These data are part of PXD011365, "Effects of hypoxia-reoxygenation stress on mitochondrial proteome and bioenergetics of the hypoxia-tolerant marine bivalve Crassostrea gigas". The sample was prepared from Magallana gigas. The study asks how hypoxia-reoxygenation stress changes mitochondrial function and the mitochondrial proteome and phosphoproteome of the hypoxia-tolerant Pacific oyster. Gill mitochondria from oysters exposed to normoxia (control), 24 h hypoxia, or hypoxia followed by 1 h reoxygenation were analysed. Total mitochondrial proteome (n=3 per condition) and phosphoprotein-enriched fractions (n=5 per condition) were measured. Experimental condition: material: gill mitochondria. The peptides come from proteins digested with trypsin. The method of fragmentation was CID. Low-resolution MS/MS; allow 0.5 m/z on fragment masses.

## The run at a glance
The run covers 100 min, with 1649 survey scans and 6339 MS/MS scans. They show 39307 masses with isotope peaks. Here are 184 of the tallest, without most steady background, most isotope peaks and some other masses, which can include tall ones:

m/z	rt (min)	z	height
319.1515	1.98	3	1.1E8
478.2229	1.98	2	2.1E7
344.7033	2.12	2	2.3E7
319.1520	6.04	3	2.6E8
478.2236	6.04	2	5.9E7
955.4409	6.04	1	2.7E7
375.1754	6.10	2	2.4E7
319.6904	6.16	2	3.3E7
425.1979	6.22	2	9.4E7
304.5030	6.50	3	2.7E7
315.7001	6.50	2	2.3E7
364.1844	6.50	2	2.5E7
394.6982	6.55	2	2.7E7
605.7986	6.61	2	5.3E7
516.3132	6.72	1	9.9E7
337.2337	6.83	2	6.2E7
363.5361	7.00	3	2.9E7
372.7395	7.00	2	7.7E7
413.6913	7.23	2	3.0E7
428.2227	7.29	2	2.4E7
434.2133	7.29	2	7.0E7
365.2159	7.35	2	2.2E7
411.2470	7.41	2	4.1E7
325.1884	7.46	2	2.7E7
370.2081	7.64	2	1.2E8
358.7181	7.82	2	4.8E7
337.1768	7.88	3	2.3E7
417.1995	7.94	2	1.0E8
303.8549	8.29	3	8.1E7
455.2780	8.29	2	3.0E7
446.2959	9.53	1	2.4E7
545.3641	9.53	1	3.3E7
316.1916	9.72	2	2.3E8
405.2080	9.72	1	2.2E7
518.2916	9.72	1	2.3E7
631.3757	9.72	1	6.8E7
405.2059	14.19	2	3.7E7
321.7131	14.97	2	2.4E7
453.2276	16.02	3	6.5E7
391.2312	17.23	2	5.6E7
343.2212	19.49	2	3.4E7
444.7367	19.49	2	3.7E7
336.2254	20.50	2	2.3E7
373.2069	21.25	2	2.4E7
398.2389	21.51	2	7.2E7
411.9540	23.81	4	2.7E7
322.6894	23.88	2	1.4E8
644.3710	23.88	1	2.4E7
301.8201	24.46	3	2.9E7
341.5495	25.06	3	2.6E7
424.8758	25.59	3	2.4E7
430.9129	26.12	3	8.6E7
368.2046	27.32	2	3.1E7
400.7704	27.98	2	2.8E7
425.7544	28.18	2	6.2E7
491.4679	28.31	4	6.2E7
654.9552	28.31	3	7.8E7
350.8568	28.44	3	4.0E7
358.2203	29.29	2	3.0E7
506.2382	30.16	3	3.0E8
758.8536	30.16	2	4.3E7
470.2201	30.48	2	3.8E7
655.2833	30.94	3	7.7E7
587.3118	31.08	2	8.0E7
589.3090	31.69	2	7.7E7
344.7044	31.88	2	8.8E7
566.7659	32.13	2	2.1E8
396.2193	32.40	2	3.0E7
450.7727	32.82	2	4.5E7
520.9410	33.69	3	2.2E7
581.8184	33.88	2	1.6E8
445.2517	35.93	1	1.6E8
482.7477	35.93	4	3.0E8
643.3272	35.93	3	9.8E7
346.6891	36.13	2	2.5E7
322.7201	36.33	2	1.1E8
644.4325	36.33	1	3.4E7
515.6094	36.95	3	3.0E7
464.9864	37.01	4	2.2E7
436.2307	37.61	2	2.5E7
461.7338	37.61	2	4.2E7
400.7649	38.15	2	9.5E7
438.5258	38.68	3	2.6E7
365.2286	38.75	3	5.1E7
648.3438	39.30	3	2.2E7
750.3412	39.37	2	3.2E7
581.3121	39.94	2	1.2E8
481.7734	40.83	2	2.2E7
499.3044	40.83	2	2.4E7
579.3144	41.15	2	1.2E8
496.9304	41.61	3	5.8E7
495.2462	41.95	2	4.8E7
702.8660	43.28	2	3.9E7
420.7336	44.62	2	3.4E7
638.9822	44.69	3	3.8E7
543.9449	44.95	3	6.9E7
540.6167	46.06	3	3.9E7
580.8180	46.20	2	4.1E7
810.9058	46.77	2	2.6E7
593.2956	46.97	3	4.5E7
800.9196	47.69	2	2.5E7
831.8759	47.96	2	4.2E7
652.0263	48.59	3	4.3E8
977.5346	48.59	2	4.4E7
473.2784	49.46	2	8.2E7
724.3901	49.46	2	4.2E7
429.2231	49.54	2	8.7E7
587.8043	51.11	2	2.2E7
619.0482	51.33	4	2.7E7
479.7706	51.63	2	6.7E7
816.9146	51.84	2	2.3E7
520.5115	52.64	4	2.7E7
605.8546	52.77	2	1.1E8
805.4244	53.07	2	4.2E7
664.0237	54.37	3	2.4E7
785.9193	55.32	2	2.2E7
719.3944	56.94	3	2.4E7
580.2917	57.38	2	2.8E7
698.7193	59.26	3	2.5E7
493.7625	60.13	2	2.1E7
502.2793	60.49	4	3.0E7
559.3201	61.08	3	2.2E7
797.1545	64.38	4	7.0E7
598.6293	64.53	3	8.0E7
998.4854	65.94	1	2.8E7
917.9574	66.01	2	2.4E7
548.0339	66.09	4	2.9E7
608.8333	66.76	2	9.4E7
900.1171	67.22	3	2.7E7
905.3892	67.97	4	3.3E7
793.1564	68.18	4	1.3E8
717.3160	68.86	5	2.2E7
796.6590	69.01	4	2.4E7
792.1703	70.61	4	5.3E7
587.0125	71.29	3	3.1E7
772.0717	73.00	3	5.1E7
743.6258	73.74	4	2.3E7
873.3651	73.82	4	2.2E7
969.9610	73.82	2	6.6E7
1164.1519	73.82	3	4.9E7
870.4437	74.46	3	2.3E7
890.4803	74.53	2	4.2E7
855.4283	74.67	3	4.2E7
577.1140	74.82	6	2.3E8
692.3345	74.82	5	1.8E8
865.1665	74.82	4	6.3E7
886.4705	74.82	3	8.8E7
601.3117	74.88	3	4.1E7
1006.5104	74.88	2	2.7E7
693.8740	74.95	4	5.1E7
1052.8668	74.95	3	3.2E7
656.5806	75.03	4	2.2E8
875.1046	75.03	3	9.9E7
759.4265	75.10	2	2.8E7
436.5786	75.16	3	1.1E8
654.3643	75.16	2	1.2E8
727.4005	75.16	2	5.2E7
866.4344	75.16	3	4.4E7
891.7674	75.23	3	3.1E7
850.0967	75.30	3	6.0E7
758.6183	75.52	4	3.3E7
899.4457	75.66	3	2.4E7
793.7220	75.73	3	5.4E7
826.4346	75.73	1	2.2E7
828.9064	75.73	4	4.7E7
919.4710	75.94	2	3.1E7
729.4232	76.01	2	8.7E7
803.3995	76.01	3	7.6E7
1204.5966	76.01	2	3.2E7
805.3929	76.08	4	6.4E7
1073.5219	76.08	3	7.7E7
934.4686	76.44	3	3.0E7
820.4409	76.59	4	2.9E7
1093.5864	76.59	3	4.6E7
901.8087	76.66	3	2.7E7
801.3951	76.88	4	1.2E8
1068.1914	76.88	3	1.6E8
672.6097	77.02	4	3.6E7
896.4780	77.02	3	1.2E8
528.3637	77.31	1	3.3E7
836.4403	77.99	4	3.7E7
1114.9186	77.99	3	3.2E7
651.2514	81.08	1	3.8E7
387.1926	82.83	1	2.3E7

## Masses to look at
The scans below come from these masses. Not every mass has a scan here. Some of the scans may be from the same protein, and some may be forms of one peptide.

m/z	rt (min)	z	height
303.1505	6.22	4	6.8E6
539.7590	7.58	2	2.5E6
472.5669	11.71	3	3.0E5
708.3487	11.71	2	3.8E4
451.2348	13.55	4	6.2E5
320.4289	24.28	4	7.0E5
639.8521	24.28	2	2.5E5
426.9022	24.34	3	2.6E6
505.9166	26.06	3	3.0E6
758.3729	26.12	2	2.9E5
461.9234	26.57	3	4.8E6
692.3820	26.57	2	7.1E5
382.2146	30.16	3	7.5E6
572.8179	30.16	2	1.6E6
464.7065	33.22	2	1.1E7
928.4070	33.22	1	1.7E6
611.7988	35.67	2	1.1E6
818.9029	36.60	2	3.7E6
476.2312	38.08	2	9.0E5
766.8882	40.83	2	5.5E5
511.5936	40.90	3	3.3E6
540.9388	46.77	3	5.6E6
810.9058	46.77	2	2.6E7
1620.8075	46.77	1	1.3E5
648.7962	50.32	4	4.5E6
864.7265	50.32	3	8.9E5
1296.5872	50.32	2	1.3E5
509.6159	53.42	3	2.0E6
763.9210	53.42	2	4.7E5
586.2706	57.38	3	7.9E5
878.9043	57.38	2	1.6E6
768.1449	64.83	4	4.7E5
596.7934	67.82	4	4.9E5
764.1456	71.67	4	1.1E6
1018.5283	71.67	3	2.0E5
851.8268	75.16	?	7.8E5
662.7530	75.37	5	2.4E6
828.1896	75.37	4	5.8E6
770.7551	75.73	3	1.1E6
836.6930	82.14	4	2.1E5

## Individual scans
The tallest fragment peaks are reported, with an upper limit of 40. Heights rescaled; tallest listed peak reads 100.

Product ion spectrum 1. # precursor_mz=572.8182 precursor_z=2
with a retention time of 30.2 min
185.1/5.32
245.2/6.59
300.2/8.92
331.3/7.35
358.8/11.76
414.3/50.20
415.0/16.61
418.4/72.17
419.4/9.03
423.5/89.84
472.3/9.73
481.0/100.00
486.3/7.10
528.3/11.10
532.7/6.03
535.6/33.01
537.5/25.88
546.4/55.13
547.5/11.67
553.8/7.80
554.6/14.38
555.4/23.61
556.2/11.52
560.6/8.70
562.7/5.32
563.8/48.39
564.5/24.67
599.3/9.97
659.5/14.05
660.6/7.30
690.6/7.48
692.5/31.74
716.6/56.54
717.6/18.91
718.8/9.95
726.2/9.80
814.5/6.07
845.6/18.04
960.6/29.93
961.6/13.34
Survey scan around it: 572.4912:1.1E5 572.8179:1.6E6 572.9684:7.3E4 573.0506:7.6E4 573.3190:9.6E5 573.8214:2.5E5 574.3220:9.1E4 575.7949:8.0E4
Peptide matches:
* ALDEGLKSVRG (99%)
From: Alanine--glyoxylate aminotransferase (A0A8W8JU58, Magallana gigas)
Assignments: 185.1 b2 | 300.2 b3 | 331.3 y3 | 358.8 y7 2+ | 414.3 y8-H2O 2+ | 418.4 y4 | 419.4 y4 isotope | 423.5 y8 2+ | 481.0 y9 2+ | 486.3 b5 | 535.6 b10 2+ | 537.5 y10 2+ | 546.4 y5 | 547.5 y5 isotope | 563.8 parent-H2O 2+ | 599.3 b6 | 659.5 y6 | 660.6 y6 isotope | 716.6 y7 | 717.6 y7 isotope | 814.5 b8 | 845.6 y8 | 960.6 y9 | 961.6 y9 isotope

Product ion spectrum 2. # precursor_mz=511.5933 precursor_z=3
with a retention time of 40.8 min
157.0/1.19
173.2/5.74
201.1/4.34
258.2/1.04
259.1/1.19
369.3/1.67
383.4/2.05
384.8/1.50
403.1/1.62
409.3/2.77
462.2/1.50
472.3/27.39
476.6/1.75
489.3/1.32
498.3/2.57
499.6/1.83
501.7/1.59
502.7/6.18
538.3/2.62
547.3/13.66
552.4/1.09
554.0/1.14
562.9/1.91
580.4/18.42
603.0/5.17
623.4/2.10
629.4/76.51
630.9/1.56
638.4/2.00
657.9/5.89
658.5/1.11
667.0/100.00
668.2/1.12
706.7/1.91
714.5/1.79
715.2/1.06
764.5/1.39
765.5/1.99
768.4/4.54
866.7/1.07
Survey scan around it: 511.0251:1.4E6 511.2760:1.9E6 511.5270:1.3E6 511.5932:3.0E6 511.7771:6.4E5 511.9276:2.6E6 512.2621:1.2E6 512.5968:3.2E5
Peptide matches:
* SLGATHVVTEEFSR (99%)
From: Enoyl-[acyl-carrier-protein] reductase, mitochondrial (A0A8W8JBB1, Magallana gigas)
Assignments: 173.2 a2 | 201.1 b2 | 383.4 b8 2+ | 409.3 y3 | 498.3 b10 2+ | 538.3 y4 | 603.0 y10 2+ | 629.4 y11-H2O 2+ | 657.9 y12-H2O 2+ | 667.0 y12 2+ | 765.5 b8 | 768.4 y6

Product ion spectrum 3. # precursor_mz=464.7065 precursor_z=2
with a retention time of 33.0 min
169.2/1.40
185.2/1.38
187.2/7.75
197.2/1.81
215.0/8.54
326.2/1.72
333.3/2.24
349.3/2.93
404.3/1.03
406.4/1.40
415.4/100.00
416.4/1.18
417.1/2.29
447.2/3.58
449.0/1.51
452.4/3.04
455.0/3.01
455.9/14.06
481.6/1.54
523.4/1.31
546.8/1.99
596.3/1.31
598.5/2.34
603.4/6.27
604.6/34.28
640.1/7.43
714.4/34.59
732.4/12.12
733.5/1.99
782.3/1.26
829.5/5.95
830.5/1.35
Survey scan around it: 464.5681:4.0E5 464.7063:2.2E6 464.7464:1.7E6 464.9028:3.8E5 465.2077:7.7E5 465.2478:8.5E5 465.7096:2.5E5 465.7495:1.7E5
Peptide matches:
* DVSDYAMK (90%)
From: Alanine--glyoxylate aminotransferase (A0A8W8JU58, Magallana gigas)
Assignments: 187.2 a2 | 215.0 b2 | 349.3 y3 | 417.1 b4 | 455.9 parent-H2O 2+ | 714.4 y6

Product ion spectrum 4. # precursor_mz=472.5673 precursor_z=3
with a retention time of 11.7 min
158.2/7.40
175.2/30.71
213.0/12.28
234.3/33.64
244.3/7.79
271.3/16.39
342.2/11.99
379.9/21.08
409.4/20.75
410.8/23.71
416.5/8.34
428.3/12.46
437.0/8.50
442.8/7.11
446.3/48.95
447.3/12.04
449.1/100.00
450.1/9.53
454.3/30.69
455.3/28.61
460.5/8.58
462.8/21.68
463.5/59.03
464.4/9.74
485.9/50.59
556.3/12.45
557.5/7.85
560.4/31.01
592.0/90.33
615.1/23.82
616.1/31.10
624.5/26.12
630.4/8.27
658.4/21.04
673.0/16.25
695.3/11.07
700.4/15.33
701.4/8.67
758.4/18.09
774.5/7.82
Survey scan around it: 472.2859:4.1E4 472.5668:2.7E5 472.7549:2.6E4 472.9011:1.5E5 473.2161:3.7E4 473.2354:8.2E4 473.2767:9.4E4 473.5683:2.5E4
Peptide matches:
* APQPHVQPDPDSK (99%)
From: Neural proliferation differentiation and control protein 1 (A0A8W8KVE8, Magallana gigas)
Assignments: 175.2 y3 2+ | 234.3 y2 | 379.9 b7 2+ | 428.3 b8 2+ or y4-H2O | 446.3 y4 | 447.3 y4 isotope | 449.1 y12 3+ | 485.9 b9 2+ | 560.4 y10 2+ | 592.0 b11 2+ | 624.5 y11 2+ | 630.4 b6 | 658.4 y6 | 673.0 y12 2+ | 758.4 b7

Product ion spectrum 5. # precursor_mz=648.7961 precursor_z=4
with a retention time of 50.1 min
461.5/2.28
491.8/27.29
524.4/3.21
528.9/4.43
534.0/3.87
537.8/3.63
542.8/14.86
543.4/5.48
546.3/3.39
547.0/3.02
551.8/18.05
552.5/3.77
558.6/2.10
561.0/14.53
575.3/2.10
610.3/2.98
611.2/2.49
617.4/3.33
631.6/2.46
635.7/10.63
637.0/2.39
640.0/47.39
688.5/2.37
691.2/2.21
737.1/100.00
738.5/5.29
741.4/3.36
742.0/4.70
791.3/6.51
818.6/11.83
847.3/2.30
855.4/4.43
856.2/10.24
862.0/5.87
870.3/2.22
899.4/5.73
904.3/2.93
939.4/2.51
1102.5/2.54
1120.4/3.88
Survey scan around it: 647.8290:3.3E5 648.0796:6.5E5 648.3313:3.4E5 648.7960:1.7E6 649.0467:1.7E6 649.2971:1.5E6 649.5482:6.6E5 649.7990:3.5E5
Peptide matches:
* GSEHLSDGSSYPMELHVVNYNEK (90%)
From: carbonic anhydrase (CGI_10006442, K1PPW8, Magallana gigas)
Assignments: 491.8 y12 3+ | 524.4 b5 | 551.8 b11-H2O 2+ | 561.0 b11 2+ | 688.5 y11 2+ | 737.1 y12 2+ | 818.6 y13 2+ | 862.0 y14 2+ | 870.3 b9 | 939.4 b10-H2O | 1120.4 b11

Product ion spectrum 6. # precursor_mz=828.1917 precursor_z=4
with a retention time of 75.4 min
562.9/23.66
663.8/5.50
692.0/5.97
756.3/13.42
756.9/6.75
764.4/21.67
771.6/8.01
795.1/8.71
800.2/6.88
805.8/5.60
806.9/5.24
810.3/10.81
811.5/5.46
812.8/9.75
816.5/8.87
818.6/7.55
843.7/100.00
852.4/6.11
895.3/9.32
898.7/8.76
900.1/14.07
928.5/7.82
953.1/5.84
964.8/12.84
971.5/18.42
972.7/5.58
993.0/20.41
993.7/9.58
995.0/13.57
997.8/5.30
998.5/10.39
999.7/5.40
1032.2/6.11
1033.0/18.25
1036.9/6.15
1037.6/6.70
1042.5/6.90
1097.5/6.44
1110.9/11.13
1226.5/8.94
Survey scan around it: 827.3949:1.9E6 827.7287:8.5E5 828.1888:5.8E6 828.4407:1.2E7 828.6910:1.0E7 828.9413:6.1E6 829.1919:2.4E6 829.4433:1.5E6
Peptide matches:
* ITIAEVEEIVEVGEIPPEDIHVPHVYVQR (99%)
From: Succinyl-CoA:3-ketoacid-coenzyme A transferase (A0A8W8MR00, Magallana gigas)
Assignments: 562.9 y14 3+ | 756.3 b7 or b14 2+ | 771.6 y20 3+ | 795.1 y13 2+ | 812.8 b15 2+ | 843.7 y14 2+ | 895.3 y23 3+ | 898.7 y7 | 900.1 y15 2+ | 964.8 y16 2+ | 993.0 y17 2+ | 995.0 y26 3+ | 998.5 b9 | 1032.2 b19 2+ | 1042.5 y18 2+ | 1097.5 b10 | 1226.5 b11

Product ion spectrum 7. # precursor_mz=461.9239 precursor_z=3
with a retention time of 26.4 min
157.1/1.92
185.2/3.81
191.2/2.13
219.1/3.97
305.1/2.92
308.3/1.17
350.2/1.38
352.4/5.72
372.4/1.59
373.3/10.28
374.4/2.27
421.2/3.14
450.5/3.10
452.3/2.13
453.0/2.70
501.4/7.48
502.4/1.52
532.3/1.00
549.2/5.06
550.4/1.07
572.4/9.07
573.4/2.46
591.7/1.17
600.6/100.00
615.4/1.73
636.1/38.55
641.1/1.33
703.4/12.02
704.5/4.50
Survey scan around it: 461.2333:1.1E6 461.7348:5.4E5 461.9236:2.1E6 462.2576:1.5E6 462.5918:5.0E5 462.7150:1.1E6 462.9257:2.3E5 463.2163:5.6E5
Peptide matches:
* LAGNEGVKPLTER (90%)
From: Methyltransferase FkbM domain-containing protein (CGI_10006333, K1PVI5, Magallana gigas)
Assignments: 185.2 b2 | 450.5 y8 2+ | 600.6 y11 2+ | 636.1 y12 2+

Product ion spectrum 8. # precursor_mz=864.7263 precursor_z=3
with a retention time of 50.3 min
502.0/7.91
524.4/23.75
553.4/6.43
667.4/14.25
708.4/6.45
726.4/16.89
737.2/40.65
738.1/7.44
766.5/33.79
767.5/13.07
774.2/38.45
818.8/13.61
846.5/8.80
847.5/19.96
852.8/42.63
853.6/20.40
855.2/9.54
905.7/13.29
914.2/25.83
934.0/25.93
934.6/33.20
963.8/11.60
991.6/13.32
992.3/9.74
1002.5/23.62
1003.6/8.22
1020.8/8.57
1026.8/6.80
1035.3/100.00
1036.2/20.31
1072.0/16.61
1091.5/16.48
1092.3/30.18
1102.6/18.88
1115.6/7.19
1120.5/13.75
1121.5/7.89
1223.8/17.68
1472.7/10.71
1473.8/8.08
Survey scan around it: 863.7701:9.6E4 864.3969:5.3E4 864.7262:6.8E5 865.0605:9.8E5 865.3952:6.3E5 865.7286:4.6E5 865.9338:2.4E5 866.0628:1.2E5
The same neutral mass as scan 5, at another charge and at about the same time. Shared peaks include scan 5's b5, b11, y12 2+ and y13 2+.
Peptide matches:
* GSEHLSDGSSYPMELHVVNYNEK (99%)
From: carbonic anhydrase (CGI_10006442, K1PPW8, Magallana gigas)
Assignments: 502.0 y8 2+ | 524.4 b5 | 553.4 y4 | 667.4 y5 | 708.4 b7-H2O | 726.4 b7 | 737.2 y12 2+ | 766.5 y6 | 767.5 y6 isotope | 774.2 y20 3+ | 818.8 y13 2+ | 847.5 y7-H2O | 905.7 y15 2+ | 914.2 b17 2+ | 934.0 y16 2+ | 963.8 b18 2+ | 991.6 y17 2+ | 1002.5 y8 | 1003.6 y8 isotope | 1020.8 b19 2+ | 1026.8 y18-NH3 2+ | 1035.3 y18 2+ | 1091.5 y19 2+ | 1115.6 y9 | 1120.5 b11 | 1121.5 b11 isotope | 1223.8 b22 2+ | 1472.7 y12 | 1473.8 y12 isotope

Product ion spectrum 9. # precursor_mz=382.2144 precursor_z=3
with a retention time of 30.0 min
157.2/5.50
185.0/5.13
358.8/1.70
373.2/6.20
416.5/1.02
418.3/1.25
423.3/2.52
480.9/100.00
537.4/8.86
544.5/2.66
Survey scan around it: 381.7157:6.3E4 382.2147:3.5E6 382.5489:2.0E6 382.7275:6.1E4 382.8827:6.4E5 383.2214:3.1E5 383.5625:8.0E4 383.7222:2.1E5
Same neutral mass as scan 1, in a different charge state and at about the same time. Recurring here: that scan's b2, y4, y8 2+, y9 2+ and y10 2+.
Peptide matches:
* ALDEGLKSVRG (99%)
From: Alanine--glyoxylate aminotransferase (A0A8W8JU58, Magallana gigas)
Assignments: 157.2 a2 | 185.0 b2 | 418.3 y4 | 423.3 y8 2+ | 480.9 y9 2+ | 537.4 y10 2+

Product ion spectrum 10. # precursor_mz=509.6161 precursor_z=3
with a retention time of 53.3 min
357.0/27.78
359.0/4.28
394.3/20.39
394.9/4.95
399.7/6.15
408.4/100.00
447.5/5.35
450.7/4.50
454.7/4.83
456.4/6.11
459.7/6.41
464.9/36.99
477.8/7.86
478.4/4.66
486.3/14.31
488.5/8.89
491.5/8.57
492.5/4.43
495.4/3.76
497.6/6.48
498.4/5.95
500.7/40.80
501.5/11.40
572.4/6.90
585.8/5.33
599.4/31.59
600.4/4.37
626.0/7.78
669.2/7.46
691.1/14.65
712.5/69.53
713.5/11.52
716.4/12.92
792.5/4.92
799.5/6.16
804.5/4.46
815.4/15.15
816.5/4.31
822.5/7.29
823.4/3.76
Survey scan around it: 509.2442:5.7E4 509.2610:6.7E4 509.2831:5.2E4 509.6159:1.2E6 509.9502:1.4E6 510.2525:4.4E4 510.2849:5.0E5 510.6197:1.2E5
Peptide matches:
* FHPGNYVILEPIK (95%)
From: Methyltransferase FkbM domain-containing protein (CGI_10006333, K1PVI5, Magallana gigas)
Assignments: 357.0 y6 2+ | 408.4 b7 2+ | 464.9 b8 2+ | 486.3 y4 | 585.8 b10 2+ | 599.4 y5 | 600.4 y5 isotope | 691.1 b12 2+ | 712.5 y6 | 713.5 y6 isotope | 716.4 b6 | 815.4 b7 | 816.5 b7 isotope

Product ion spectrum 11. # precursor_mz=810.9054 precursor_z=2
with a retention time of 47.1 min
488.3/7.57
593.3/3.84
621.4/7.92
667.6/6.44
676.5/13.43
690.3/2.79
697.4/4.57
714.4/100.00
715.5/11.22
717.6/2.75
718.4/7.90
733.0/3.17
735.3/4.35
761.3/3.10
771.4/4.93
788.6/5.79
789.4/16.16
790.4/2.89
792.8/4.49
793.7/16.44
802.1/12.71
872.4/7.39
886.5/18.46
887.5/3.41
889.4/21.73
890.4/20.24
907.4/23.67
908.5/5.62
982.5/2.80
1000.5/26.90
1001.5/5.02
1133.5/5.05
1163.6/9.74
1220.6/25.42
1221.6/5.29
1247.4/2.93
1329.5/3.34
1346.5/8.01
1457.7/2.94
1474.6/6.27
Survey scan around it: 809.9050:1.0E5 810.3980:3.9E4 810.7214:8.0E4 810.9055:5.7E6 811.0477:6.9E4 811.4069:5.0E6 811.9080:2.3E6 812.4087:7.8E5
Peptide matches:
* VGIMGYNATPENVQK (99%)
From: Alanine--glyoxylate aminotransferase (A0A8W8JU58, Magallana gigas)
Assignments: 488.3 y4 | 593.3 a6 | 621.4 b6 | 676.5 y12 2+ | 697.4 y6-NH3 | 714.4 y6 | 715.5 y6 isotope | 718.4 b7-NH3 | 733.0 y13 2+ | 735.3 b7 | 789.4 b8-NH3 | 790.4 b8-NH3 isotope | 802.1 parent-H2O 2+ | 886.5 y8 | 887.5 y8 isotope | 889.4 b9-H2O | 907.4 b9 | 908.5 b9 isotope | 982.5 y9-H2O | 1000.5 y9 | 1001.5 y9 isotope | 1133.5 b11 | 1163.6 y10 | 1220.6 y11 | 1221.6 y11 isotope | 1329.5 b13-NH3 | 1346.5 b13 | 1457.7 b14-NH3 | 1474.6 b14

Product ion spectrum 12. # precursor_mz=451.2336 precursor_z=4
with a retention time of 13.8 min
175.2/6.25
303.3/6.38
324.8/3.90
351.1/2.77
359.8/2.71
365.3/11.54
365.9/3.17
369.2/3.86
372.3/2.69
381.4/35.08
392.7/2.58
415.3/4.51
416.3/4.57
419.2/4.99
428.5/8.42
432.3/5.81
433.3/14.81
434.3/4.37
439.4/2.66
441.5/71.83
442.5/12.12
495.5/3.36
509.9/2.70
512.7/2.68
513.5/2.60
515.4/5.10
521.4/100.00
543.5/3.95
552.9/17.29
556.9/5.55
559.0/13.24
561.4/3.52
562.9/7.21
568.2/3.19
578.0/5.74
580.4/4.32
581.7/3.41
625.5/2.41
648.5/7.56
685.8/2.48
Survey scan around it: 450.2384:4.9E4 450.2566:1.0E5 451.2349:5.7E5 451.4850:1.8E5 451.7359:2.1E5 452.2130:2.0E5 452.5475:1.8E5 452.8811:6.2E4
Peptide matches:
* RRPESQTADLSEREK (99%)
From: Septin-2 (CGI_10024245, K1PY30, Magallana gigas)
Assignments: 381.4 y6 2+ | 428.5 b7 2+ | 432.3 y3 | 521.4 b9 2+ | 552.9 b14 3+ | 561.4 y4 | 578.0 b10 2+ | 685.8 b12 2+

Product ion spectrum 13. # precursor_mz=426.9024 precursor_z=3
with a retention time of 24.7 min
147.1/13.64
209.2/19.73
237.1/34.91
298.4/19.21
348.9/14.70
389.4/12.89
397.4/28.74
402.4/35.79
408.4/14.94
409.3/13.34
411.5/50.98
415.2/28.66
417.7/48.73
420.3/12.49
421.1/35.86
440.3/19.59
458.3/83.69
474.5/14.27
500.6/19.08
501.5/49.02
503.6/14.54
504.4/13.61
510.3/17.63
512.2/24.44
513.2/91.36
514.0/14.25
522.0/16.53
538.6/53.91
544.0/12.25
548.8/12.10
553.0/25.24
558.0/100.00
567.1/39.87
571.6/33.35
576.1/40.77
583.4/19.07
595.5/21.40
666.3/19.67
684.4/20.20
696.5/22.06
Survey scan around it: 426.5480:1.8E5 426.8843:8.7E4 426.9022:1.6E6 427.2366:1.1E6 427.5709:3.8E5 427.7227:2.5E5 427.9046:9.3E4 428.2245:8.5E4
Peptide matches:
* HVQFATHPTLK (99%)
From: Methyltransferase FkbM domain-containing protein (CGI_10006333, K1PVI5, Magallana gigas)
Assignments: 147.1 y1 | 209.2 a2 | 237.1 b2 | 298.4 y5 2+ | 348.9 y6 2+ | 402.4 b7-H2O 2+ | 411.5 b7 2+ | 421.1 parent-H2O 3+ | 440.3 y4-H2O | 458.3 y4 | 501.5 b9-H2O 2+ | 510.3 b9 2+ | 512.2 b4 | 522.0 y9 2+ | 558.0 b10-H2O 2+ | 567.1 b10 2+ | 571.6 y10 2+ | 583.4 b5 | 595.5 y5 | 684.4 b6 | 696.5 y6

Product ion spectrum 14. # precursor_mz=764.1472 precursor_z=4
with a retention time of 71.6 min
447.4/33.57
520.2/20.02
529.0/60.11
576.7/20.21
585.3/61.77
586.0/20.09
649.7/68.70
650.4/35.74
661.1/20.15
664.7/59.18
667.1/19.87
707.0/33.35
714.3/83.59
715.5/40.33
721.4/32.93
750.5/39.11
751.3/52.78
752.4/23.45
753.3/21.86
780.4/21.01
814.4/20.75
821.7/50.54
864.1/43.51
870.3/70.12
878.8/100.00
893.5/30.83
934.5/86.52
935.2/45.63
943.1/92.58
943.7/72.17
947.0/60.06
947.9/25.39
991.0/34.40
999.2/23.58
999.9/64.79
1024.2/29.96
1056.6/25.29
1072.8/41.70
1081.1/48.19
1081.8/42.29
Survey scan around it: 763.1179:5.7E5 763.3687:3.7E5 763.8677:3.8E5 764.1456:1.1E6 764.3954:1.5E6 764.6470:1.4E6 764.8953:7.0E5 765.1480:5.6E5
Peptide matches:
* GHGDPNAMLYLENSQVPTALKETEVLVK (90%)
From: Enoyl-[acyl-carrier-protein] reductase, mitochondrial (A0A8W8JBB1, Magallana gigas)
Assignments: 447.4 b9 2+ | 529.0 b10 2+ | 585.3 b11 2+ | 667.1 y18 3+ | 707.0 b13 2+ | 721.4 y19 3+ | 750.5 b14 2+ | 780.4 b8 | 814.4 b15 2+ | 821.7 y15 2+ | 864.1 b16 2+ | 878.8 y16 2+ | 893.5 b9 | 943.1 y17 2+ | 999.9 y18 2+ or y27 3+ | 1056.6 b10 | 1081.1 y19 2+

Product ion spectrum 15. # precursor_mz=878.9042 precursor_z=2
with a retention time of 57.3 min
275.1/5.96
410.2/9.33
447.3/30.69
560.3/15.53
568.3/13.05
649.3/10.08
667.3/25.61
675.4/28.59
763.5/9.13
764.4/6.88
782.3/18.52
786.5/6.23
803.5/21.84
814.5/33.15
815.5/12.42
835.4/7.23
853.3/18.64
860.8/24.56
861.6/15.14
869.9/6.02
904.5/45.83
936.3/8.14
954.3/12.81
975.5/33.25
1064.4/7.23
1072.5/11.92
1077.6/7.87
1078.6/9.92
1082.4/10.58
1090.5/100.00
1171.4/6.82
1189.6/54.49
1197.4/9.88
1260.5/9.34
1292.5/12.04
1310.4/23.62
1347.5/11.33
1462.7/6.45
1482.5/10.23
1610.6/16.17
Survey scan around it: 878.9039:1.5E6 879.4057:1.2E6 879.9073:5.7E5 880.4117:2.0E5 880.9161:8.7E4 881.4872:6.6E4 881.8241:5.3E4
Peptide matches:
* FFDSAVDATQDIGDGAK (99%)
From: Succinyl-CoA:3-ketoacid-coenzyme A transferase (A0A8W8MR00, Magallana gigas)
Assignments: 275.1 y3 | 410.2 b3 | 447.3 y5 | 560.3 y6 | 568.3 b5 | 649.3 b6-H2O | 667.3 b6 | 675.4 y7 | 782.3 b7 | 786.5 y8-NH3 | 803.5 y8 | 835.4 b8-H2O | 853.3 b8 | 869.9 parent-H2O 2+ | 904.5 y9 | 936.3 b9-H2O | 954.3 b9 | 975.5 y10 | 1064.4 b10-H2O | 1072.5 y11-H2O | 1082.4 b10 | 1090.5 y11 | 1171.4 y12-H2O | 1189.6 y12 | 1197.4 b11 | 1260.5 y13 | 1292.5 b12-H2O | 1347.5 y14 | 1462.7 y15 | 1610.6 b16

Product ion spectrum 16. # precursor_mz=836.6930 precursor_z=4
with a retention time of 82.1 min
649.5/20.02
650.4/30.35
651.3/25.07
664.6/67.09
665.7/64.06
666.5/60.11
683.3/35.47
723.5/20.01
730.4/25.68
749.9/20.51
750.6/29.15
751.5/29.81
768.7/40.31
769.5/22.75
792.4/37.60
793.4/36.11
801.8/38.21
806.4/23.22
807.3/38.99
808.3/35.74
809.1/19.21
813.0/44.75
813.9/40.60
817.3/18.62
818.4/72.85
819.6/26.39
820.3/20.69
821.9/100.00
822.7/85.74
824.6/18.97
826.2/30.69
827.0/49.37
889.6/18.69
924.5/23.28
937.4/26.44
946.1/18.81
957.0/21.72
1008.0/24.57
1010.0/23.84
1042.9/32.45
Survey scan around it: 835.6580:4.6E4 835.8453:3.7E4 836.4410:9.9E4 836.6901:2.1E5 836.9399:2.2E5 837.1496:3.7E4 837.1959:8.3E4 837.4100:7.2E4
Peptide matches: no reliable match

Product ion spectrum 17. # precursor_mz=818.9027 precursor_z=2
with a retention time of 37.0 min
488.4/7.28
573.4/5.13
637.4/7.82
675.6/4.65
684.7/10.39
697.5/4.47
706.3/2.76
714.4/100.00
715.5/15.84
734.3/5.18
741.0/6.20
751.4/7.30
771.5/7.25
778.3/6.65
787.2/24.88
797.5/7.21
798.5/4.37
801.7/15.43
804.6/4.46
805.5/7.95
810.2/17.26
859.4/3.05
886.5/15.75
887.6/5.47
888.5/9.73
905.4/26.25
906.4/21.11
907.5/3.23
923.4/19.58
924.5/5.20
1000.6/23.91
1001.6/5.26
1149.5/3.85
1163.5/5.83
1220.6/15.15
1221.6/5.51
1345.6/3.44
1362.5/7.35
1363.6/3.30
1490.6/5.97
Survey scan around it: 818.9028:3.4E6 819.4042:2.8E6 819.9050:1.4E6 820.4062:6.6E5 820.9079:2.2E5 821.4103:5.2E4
Against scan 11, the neutral mass is about 15.99 Da heavier. The peaks in common include that scan's y4, y6, y8, y9, y10 and y11. Shifted by that mass: that scan's b6 to 637.4, b7 to 751.4, b9 to 923.4, b11 to 1149.5, b13 to 1362.5.
Peptide matches:
* VGIM[Oxidation]GYNATPENVQK (99%)
From: Alanine--glyoxylate aminotransferase (A0A8W8JU58, Magallana gigas)
Assignments: 488.4 y4 | 637.4 b6 | 684.7 y12 2+ | 697.5 y6-NH3 | 714.4 y6 | 715.5 y6 isotope | 734.3 b7-NH3 | 741.0 y13 2+ | 751.4 b7 | 797.5 y7-H2O | 804.6 b8-H2O | 805.5 b8-NH3 | 810.2 parent-H2O 2+ | 886.5 y8 | 887.6 y8 isotope | 905.4 b9-H2O | 923.4 b9 | 924.5 b9 isotope | 1000.6 y9 | 1001.6 y9 isotope | 1149.5 b11 | 1163.5 y10 | 1220.6 y11 | 1221.6 y11 isotope | 1345.6 b13-NH3 | 1362.5 b13 | 1363.6 b13 isotope | 1490.6 b14

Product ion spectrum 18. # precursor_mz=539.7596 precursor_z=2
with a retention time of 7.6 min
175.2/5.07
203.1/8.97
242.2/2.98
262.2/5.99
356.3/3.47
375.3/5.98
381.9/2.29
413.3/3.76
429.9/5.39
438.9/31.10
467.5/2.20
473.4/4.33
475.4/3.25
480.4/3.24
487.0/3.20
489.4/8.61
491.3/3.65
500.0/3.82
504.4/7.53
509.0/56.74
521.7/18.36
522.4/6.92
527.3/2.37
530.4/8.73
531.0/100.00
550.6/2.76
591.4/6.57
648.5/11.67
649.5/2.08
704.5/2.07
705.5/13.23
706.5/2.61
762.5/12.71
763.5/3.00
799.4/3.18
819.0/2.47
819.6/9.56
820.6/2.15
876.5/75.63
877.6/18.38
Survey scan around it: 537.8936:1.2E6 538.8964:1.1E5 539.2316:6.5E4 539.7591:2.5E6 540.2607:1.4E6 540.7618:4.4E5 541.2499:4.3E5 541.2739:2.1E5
Peptide matches:
* TTGGGGGSELSR (99%)
From: Syntaxin-7 (A0A8W8P4F7, Magallana gigas)
Assignments: 203.1 b2 | 242.2 b3-H2O | 262.2 y2 | 356.3 b5-H2O | 375.3 y3 | 381.9 y8 2+ | 413.3 b6-H2O | 438.9 y10 2+ | 489.4 y11 2+ | 504.4 y4 | 531.0 parent-H2O 2+ | 591.4 y5 | 648.5 y6 | 649.5 y6 isotope | 705.5 y7 | 706.5 y7 isotope | 762.5 y8 | 763.5 y8 isotope | 799.4 b10-H2O | 819.6 y9 | 820.6 y9 isotope | 876.5 y10 | 877.6 y10 isotope

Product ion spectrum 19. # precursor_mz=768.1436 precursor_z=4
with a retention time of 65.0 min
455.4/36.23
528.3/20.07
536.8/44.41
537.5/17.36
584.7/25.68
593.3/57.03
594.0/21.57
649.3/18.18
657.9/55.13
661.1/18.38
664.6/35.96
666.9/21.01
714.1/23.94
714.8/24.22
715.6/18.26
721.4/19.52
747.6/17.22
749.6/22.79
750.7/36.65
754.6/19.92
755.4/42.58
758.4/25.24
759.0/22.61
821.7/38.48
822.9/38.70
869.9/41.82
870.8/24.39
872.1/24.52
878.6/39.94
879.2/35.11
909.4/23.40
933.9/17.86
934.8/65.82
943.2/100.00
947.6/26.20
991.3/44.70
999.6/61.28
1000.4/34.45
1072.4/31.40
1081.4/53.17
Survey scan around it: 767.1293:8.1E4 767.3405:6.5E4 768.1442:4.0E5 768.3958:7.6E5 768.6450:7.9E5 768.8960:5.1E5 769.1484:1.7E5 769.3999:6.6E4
Compared with scan 14, this peptide measures about 15.99 Da heavier. Shared peaks include scan 14's y15 2+, y16 2+, y17 2+, y18 3+, y19 2+ and y19 3+. Moved by the same mass, divided by the ion's charge: that scan's b9 to 909.4, b9 2+ to 455.4, b10 to 1072.4, b10 2+ to 536.8, b11 2+ to 593.3.
Peptide matches:
* GHGDPNAM[Oxidation]LYLENSQVPTALKETEVLVK (90%)
From: Enoyl-[acyl-carrier-protein] reductase, mitochondrial (A0A8W8JBB1, Magallana gigas)
Assignments: 455.4 b9 2+ | 536.8 b10 2+ | 593.3 b11 2+ | 649.3 b7 | 657.9 b12 2+ | 664.6 y12 2+ | 666.9 y18 3+ | 714.1 y13 2+ | 714.8 b13 2+ | 721.4 y19 3+ | 758.4 b14 2+ | 821.7 y15 2+ | 822.9 b15 2+ | 872.1 b16 2+ | 878.6 y16 2+ | 909.4 b9 | 943.2 y17 2+ | 999.6 y18 2+ | 1072.4 b10 | 1081.4 y19 2+

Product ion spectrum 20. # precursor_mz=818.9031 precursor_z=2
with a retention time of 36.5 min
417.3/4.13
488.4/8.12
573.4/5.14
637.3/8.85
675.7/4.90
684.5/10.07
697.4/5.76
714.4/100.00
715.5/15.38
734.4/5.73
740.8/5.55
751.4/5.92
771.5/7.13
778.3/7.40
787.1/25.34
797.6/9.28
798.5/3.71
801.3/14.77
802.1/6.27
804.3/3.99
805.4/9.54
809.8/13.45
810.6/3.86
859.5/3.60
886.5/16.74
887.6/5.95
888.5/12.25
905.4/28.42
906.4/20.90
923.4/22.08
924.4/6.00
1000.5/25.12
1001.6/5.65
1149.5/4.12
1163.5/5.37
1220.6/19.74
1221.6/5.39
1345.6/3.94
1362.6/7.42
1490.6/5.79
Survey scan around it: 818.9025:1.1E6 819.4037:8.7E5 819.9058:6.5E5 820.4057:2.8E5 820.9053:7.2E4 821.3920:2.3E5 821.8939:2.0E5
The same precursor as scan 17. Recurring here: scan 17's y4, y6, y8, y9, y10, y11, y12 2+ and y13 2+.
Peptide matches:
* VGIM[Oxidation]GYNATPENVQK (99%)
From: Alanine--glyoxylate aminotransferase (A0A8W8JU58, Magallana gigas)
Assignments: 417.3 b4 | 488.4 y4 | 573.4 y10-H2O 2+ | 637.3 b6 | 684.5 y12 2+ | 697.4 y6-NH3 | 714.4 y6 | 715.5 y6 isotope | 734.4 b7-NH3 | 740.8 y13 2+ | 751.4 b7 | 804.3 b8-H2O | 805.4 b8-NH3 | 809.8 parent-H2O 2+ | 886.5 y8 | 887.6 y8 isotope | 905.4 b9-H2O | 923.4 b9 | 924.4 b9 isotope | 1000.5 y9 | 1001.6 y9 isotope | 1149.5 b11 | 1163.5 y10 | 1220.6 y11 | 1221.6 y11 isotope | 1345.6 b13-NH3 | 1362.6 b13

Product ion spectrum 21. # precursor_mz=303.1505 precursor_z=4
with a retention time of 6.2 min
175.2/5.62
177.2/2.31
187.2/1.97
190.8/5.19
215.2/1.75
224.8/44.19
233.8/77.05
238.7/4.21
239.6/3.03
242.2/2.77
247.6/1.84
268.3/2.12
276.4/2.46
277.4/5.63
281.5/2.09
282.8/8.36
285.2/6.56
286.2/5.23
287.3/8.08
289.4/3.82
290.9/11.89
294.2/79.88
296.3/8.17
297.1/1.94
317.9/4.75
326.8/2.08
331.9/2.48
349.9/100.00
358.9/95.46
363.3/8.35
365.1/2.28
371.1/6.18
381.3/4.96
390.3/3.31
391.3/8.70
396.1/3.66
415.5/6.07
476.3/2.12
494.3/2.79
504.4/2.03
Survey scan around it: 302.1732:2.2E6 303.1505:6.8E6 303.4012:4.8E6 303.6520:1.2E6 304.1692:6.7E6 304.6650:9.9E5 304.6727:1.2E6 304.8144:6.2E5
Peptide matches:
* VHGSIEM[Oxidation]HQR (85%)
From: Extracellular superoxide dismutase [Cu-Zn] (CGI_10004092, K1PY89, Magallana gigas)
Assignments: 175.2 y1 | 294.2 b3 | 358.9 y5 2+ | 363.3 b4-H2O | 381.3 b4 | 494.3 b5

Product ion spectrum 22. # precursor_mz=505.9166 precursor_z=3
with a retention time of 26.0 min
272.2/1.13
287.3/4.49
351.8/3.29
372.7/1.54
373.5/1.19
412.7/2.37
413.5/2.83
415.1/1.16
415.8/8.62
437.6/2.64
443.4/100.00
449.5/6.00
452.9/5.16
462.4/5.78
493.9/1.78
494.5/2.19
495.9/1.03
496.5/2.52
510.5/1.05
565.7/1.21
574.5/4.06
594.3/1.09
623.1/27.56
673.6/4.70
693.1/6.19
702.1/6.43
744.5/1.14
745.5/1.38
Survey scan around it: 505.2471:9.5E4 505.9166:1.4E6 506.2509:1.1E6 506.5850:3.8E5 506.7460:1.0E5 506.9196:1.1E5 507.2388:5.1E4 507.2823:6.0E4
Peptide matches:
* IGTPQDSDEIRER (90%)
From: Syntaxin-7 (A0A8W8P4F7, Magallana gigas)
Assignments: 351.8 y5 2+ | 415.8 y10 3+ | 452.9 y7 2+ | 574.5 y9 2+ | 623.1 y10 2+ | 673.6 y11 2+ | 702.1 y12 2+

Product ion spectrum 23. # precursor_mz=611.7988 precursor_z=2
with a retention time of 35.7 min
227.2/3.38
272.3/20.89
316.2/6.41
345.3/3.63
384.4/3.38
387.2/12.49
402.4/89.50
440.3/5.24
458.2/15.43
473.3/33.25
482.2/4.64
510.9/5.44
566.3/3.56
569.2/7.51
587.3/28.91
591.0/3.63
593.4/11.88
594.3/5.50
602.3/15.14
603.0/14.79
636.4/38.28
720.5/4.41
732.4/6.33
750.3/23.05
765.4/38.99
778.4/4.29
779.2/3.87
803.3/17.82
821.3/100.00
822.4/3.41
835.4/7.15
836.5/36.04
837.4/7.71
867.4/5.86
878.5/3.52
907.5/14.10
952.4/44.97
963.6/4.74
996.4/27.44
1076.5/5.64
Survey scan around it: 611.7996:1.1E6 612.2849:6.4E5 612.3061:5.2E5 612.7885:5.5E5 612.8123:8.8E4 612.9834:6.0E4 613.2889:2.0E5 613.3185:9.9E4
Peptide matches:
* SDLAAEYAPSAK (99%)
From: Poly [ADP-ribose] polymerase 1 (CGI_10021822, K1Q8P5, Magallana gigas)
Assignments: 316.2 b3 | 384.4 y4-H2O | 387.2 b4 | 402.4 y4 | 440.3 b5-H2O | 458.2 b5 | 473.3 y5 | 510.9 y10 2+ | 569.2 b6-H2O | 587.3 b6 | 603.0 parent-H2O 2+ | 636.4 y6 | 732.4 b7-H2O | 750.3 b7 | 765.4 y7 | 803.3 b8-H2O | 821.3 b8 | 822.4 b8 isotope | 836.5 y8 | 837.4 y8 isotope | 907.5 y9 | 1076.5 b11

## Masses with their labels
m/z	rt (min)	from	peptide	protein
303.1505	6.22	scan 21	VHGSIEM[Oxidation]HQR	Extracellular superoxide dismutase [Cu-Zn] (K1PY89)
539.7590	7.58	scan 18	TTGGGGGSELSR	Syntaxin-7 (A0A8W8P4F7)
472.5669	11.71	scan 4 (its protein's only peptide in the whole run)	APQPHVQPDPDSK	Neural proliferation differentiation and control protein 1 (A0A8W8KVE8) (rests on one peptide)
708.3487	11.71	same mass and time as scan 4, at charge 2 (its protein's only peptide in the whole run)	APQPHVQPDPDSK	Neural proliferation differentiation and control protein 1 (A0A8W8KVE8) (rests on one peptide)
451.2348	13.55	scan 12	RRPESQTADLSEREK	Septin-2 (K1PY30)
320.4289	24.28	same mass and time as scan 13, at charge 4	HVQFATHPTLK	Methyltransferase FkbM domain-containing protein (K1PVI5)
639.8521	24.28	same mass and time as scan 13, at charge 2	HVQFATHPTLK	Methyltransferase FkbM domain-containing protein (K1PVI5)
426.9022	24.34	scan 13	HVQFATHPTLK	Methyltransferase FkbM domain-containing protein (K1PVI5)
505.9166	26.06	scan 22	IGTPQDSDEIRER	Syntaxin-7 (A0A8W8P4F7)
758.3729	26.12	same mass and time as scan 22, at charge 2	IGTPQDSDEIRER	Syntaxin-7 (A0A8W8P4F7)
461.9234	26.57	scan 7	LAGNEGVKPLTER	Methyltransferase FkbM domain-containing protein (K1PVI5)
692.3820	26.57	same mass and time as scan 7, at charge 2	LAGNEGVKPLTER	Methyltransferase FkbM domain-containing protein (K1PVI5)
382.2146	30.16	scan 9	ALDEGLKSVRG	Alanine--glyoxylate aminotransferase (A0A8W8JU58)
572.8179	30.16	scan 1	ALDEGLKSVRG	Alanine--glyoxylate aminotransferase (A0A8W8JU58)
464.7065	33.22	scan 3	DVSDYAMK	Alanine--glyoxylate aminotransferase (A0A8W8JU58)
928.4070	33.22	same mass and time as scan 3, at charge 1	DVSDYAMK	Alanine--glyoxylate aminotransferase (A0A8W8JU58)
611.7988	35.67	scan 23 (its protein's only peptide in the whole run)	SDLAAEYAPSAK	Poly [ADP-ribose] polymerase 1 (K1Q8P5) (rests on one peptide)
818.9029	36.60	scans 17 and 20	VGIM[Oxidation]GYNATPENVQK	Alanine--glyoxylate aminotransferase (A0A8W8JU58)
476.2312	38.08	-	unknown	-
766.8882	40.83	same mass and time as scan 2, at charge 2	SLGATHVVTEEFSR	Enoyl-[acyl-carrier-protein] reductase, mitochondrial (A0A8W8JBB1)
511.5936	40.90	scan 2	SLGATHVVTEEFSR	Enoyl-[acyl-carrier-protein] reductase, mitochondrial (A0A8W8JBB1)
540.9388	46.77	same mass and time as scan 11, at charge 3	VGIMGYNATPENVQK	Alanine--glyoxylate aminotransferase (A0A8W8JU58)
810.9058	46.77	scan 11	VGIMGYNATPENVQK	Alanine--glyoxylate aminotransferase (A0A8W8JU58)
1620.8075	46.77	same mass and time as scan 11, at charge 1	VGIMGYNATPENVQK	Alanine--glyoxylate aminotransferase (A0A8W8JU58)
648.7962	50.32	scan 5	GSEHLSDGSSYPMELHVVNYNEK	carbonic anhydrase (K1PPW8)
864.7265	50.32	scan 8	GSEHLSDGSSYPMELHVVNYNEK	carbonic anhydrase (K1PPW8)
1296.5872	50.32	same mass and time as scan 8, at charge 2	GSEHLSDGSSYPMELHVVNYNEK	carbonic anhydrase (K1PPW8)
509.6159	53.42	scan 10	FHPGNYVILEPIK	Methyltransferase FkbM domain-containing protein (K1PVI5)
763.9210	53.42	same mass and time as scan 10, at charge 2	FHPGNYVILEPIK	Methyltransferase FkbM domain-containing protein (K1PVI5)
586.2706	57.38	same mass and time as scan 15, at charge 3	FFDSAVDATQDIGDGAK	Succinyl-CoA:3-ketoacid-coenzyme A transferase (A0A8W8MR00)
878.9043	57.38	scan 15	FFDSAVDATQDIGDGAK	Succinyl-CoA:3-ketoacid-coenzyme A transferase (A0A8W8MR00)
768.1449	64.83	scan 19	GHGDPNAM[Oxidation]LYLENSQVPTALKETEVLVK	Enoyl-[acyl-carrier-protein] reductase, mitochondrial (A0A8W8JBB1)
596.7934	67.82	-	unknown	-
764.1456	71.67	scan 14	GHGDPNAMLYLENSQVPTALKETEVLVK	Enoyl-[acyl-carrier-protein] reductase, mitochondrial (A0A8W8JBB1)
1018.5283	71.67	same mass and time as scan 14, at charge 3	GHGDPNAMLYLENSQVPTALKETEVLVK	Enoyl-[acyl-carrier-protein] reductase, mitochondrial (A0A8W8JBB1)
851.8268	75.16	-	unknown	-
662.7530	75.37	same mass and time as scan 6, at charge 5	ITIAEVEEIVEVGEIPPEDIHVPHVYVQR	Succinyl-CoA:3-ketoacid-coenzyme A transferase (A0A8W8MR00)
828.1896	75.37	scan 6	ITIAEVEEIVEVGEIPPEDIHVPHVYVQR	Succinyl-CoA:3-ketoacid-coenzyme A transferase (A0A8W8MR00)
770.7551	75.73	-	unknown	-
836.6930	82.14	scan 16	unknown	-

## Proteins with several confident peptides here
- Scans 1, 3, 9, 11, 17 and 20: 3 peptides of Alanine--glyoxylate aminotransferase (A0A8W8JU58, Magallana gigas). These scans cover residues 370-377, 397-411 and 415-425 of its 431 residues.
- Scans 2, 14 and 19: 2 peptides of Enoyl-[acyl-carrier-protein] reductase, mitochondrial (A0A8W8JBB1, Magallana gigas). These scans cover residues 4-31 and 185-198 of its 334 residues.
- Scans 6 and 15: 2 peptides of Succinyl-CoA:3-ketoacid-coenzyme A transferase (A0A8W8MR00, Magallana gigas). These scans cover residues 44-60 and 242-270 of its 522 residues.
- Scans 7, 10 and 13: 3 peptides of Methyltransferase FkbM domain-containing protein (CGI_10006333, K1PVI5, Magallana gigas). These scans cover residues 92-104, 194-206 and 310-320 of its 359 residues.
- Scans 18 and 22: 2 peptides of Syntaxin-7 (A0A8W8P4F7, Magallana gigas). These scans cover residues 23-34 and 60-72 of its 286 residues.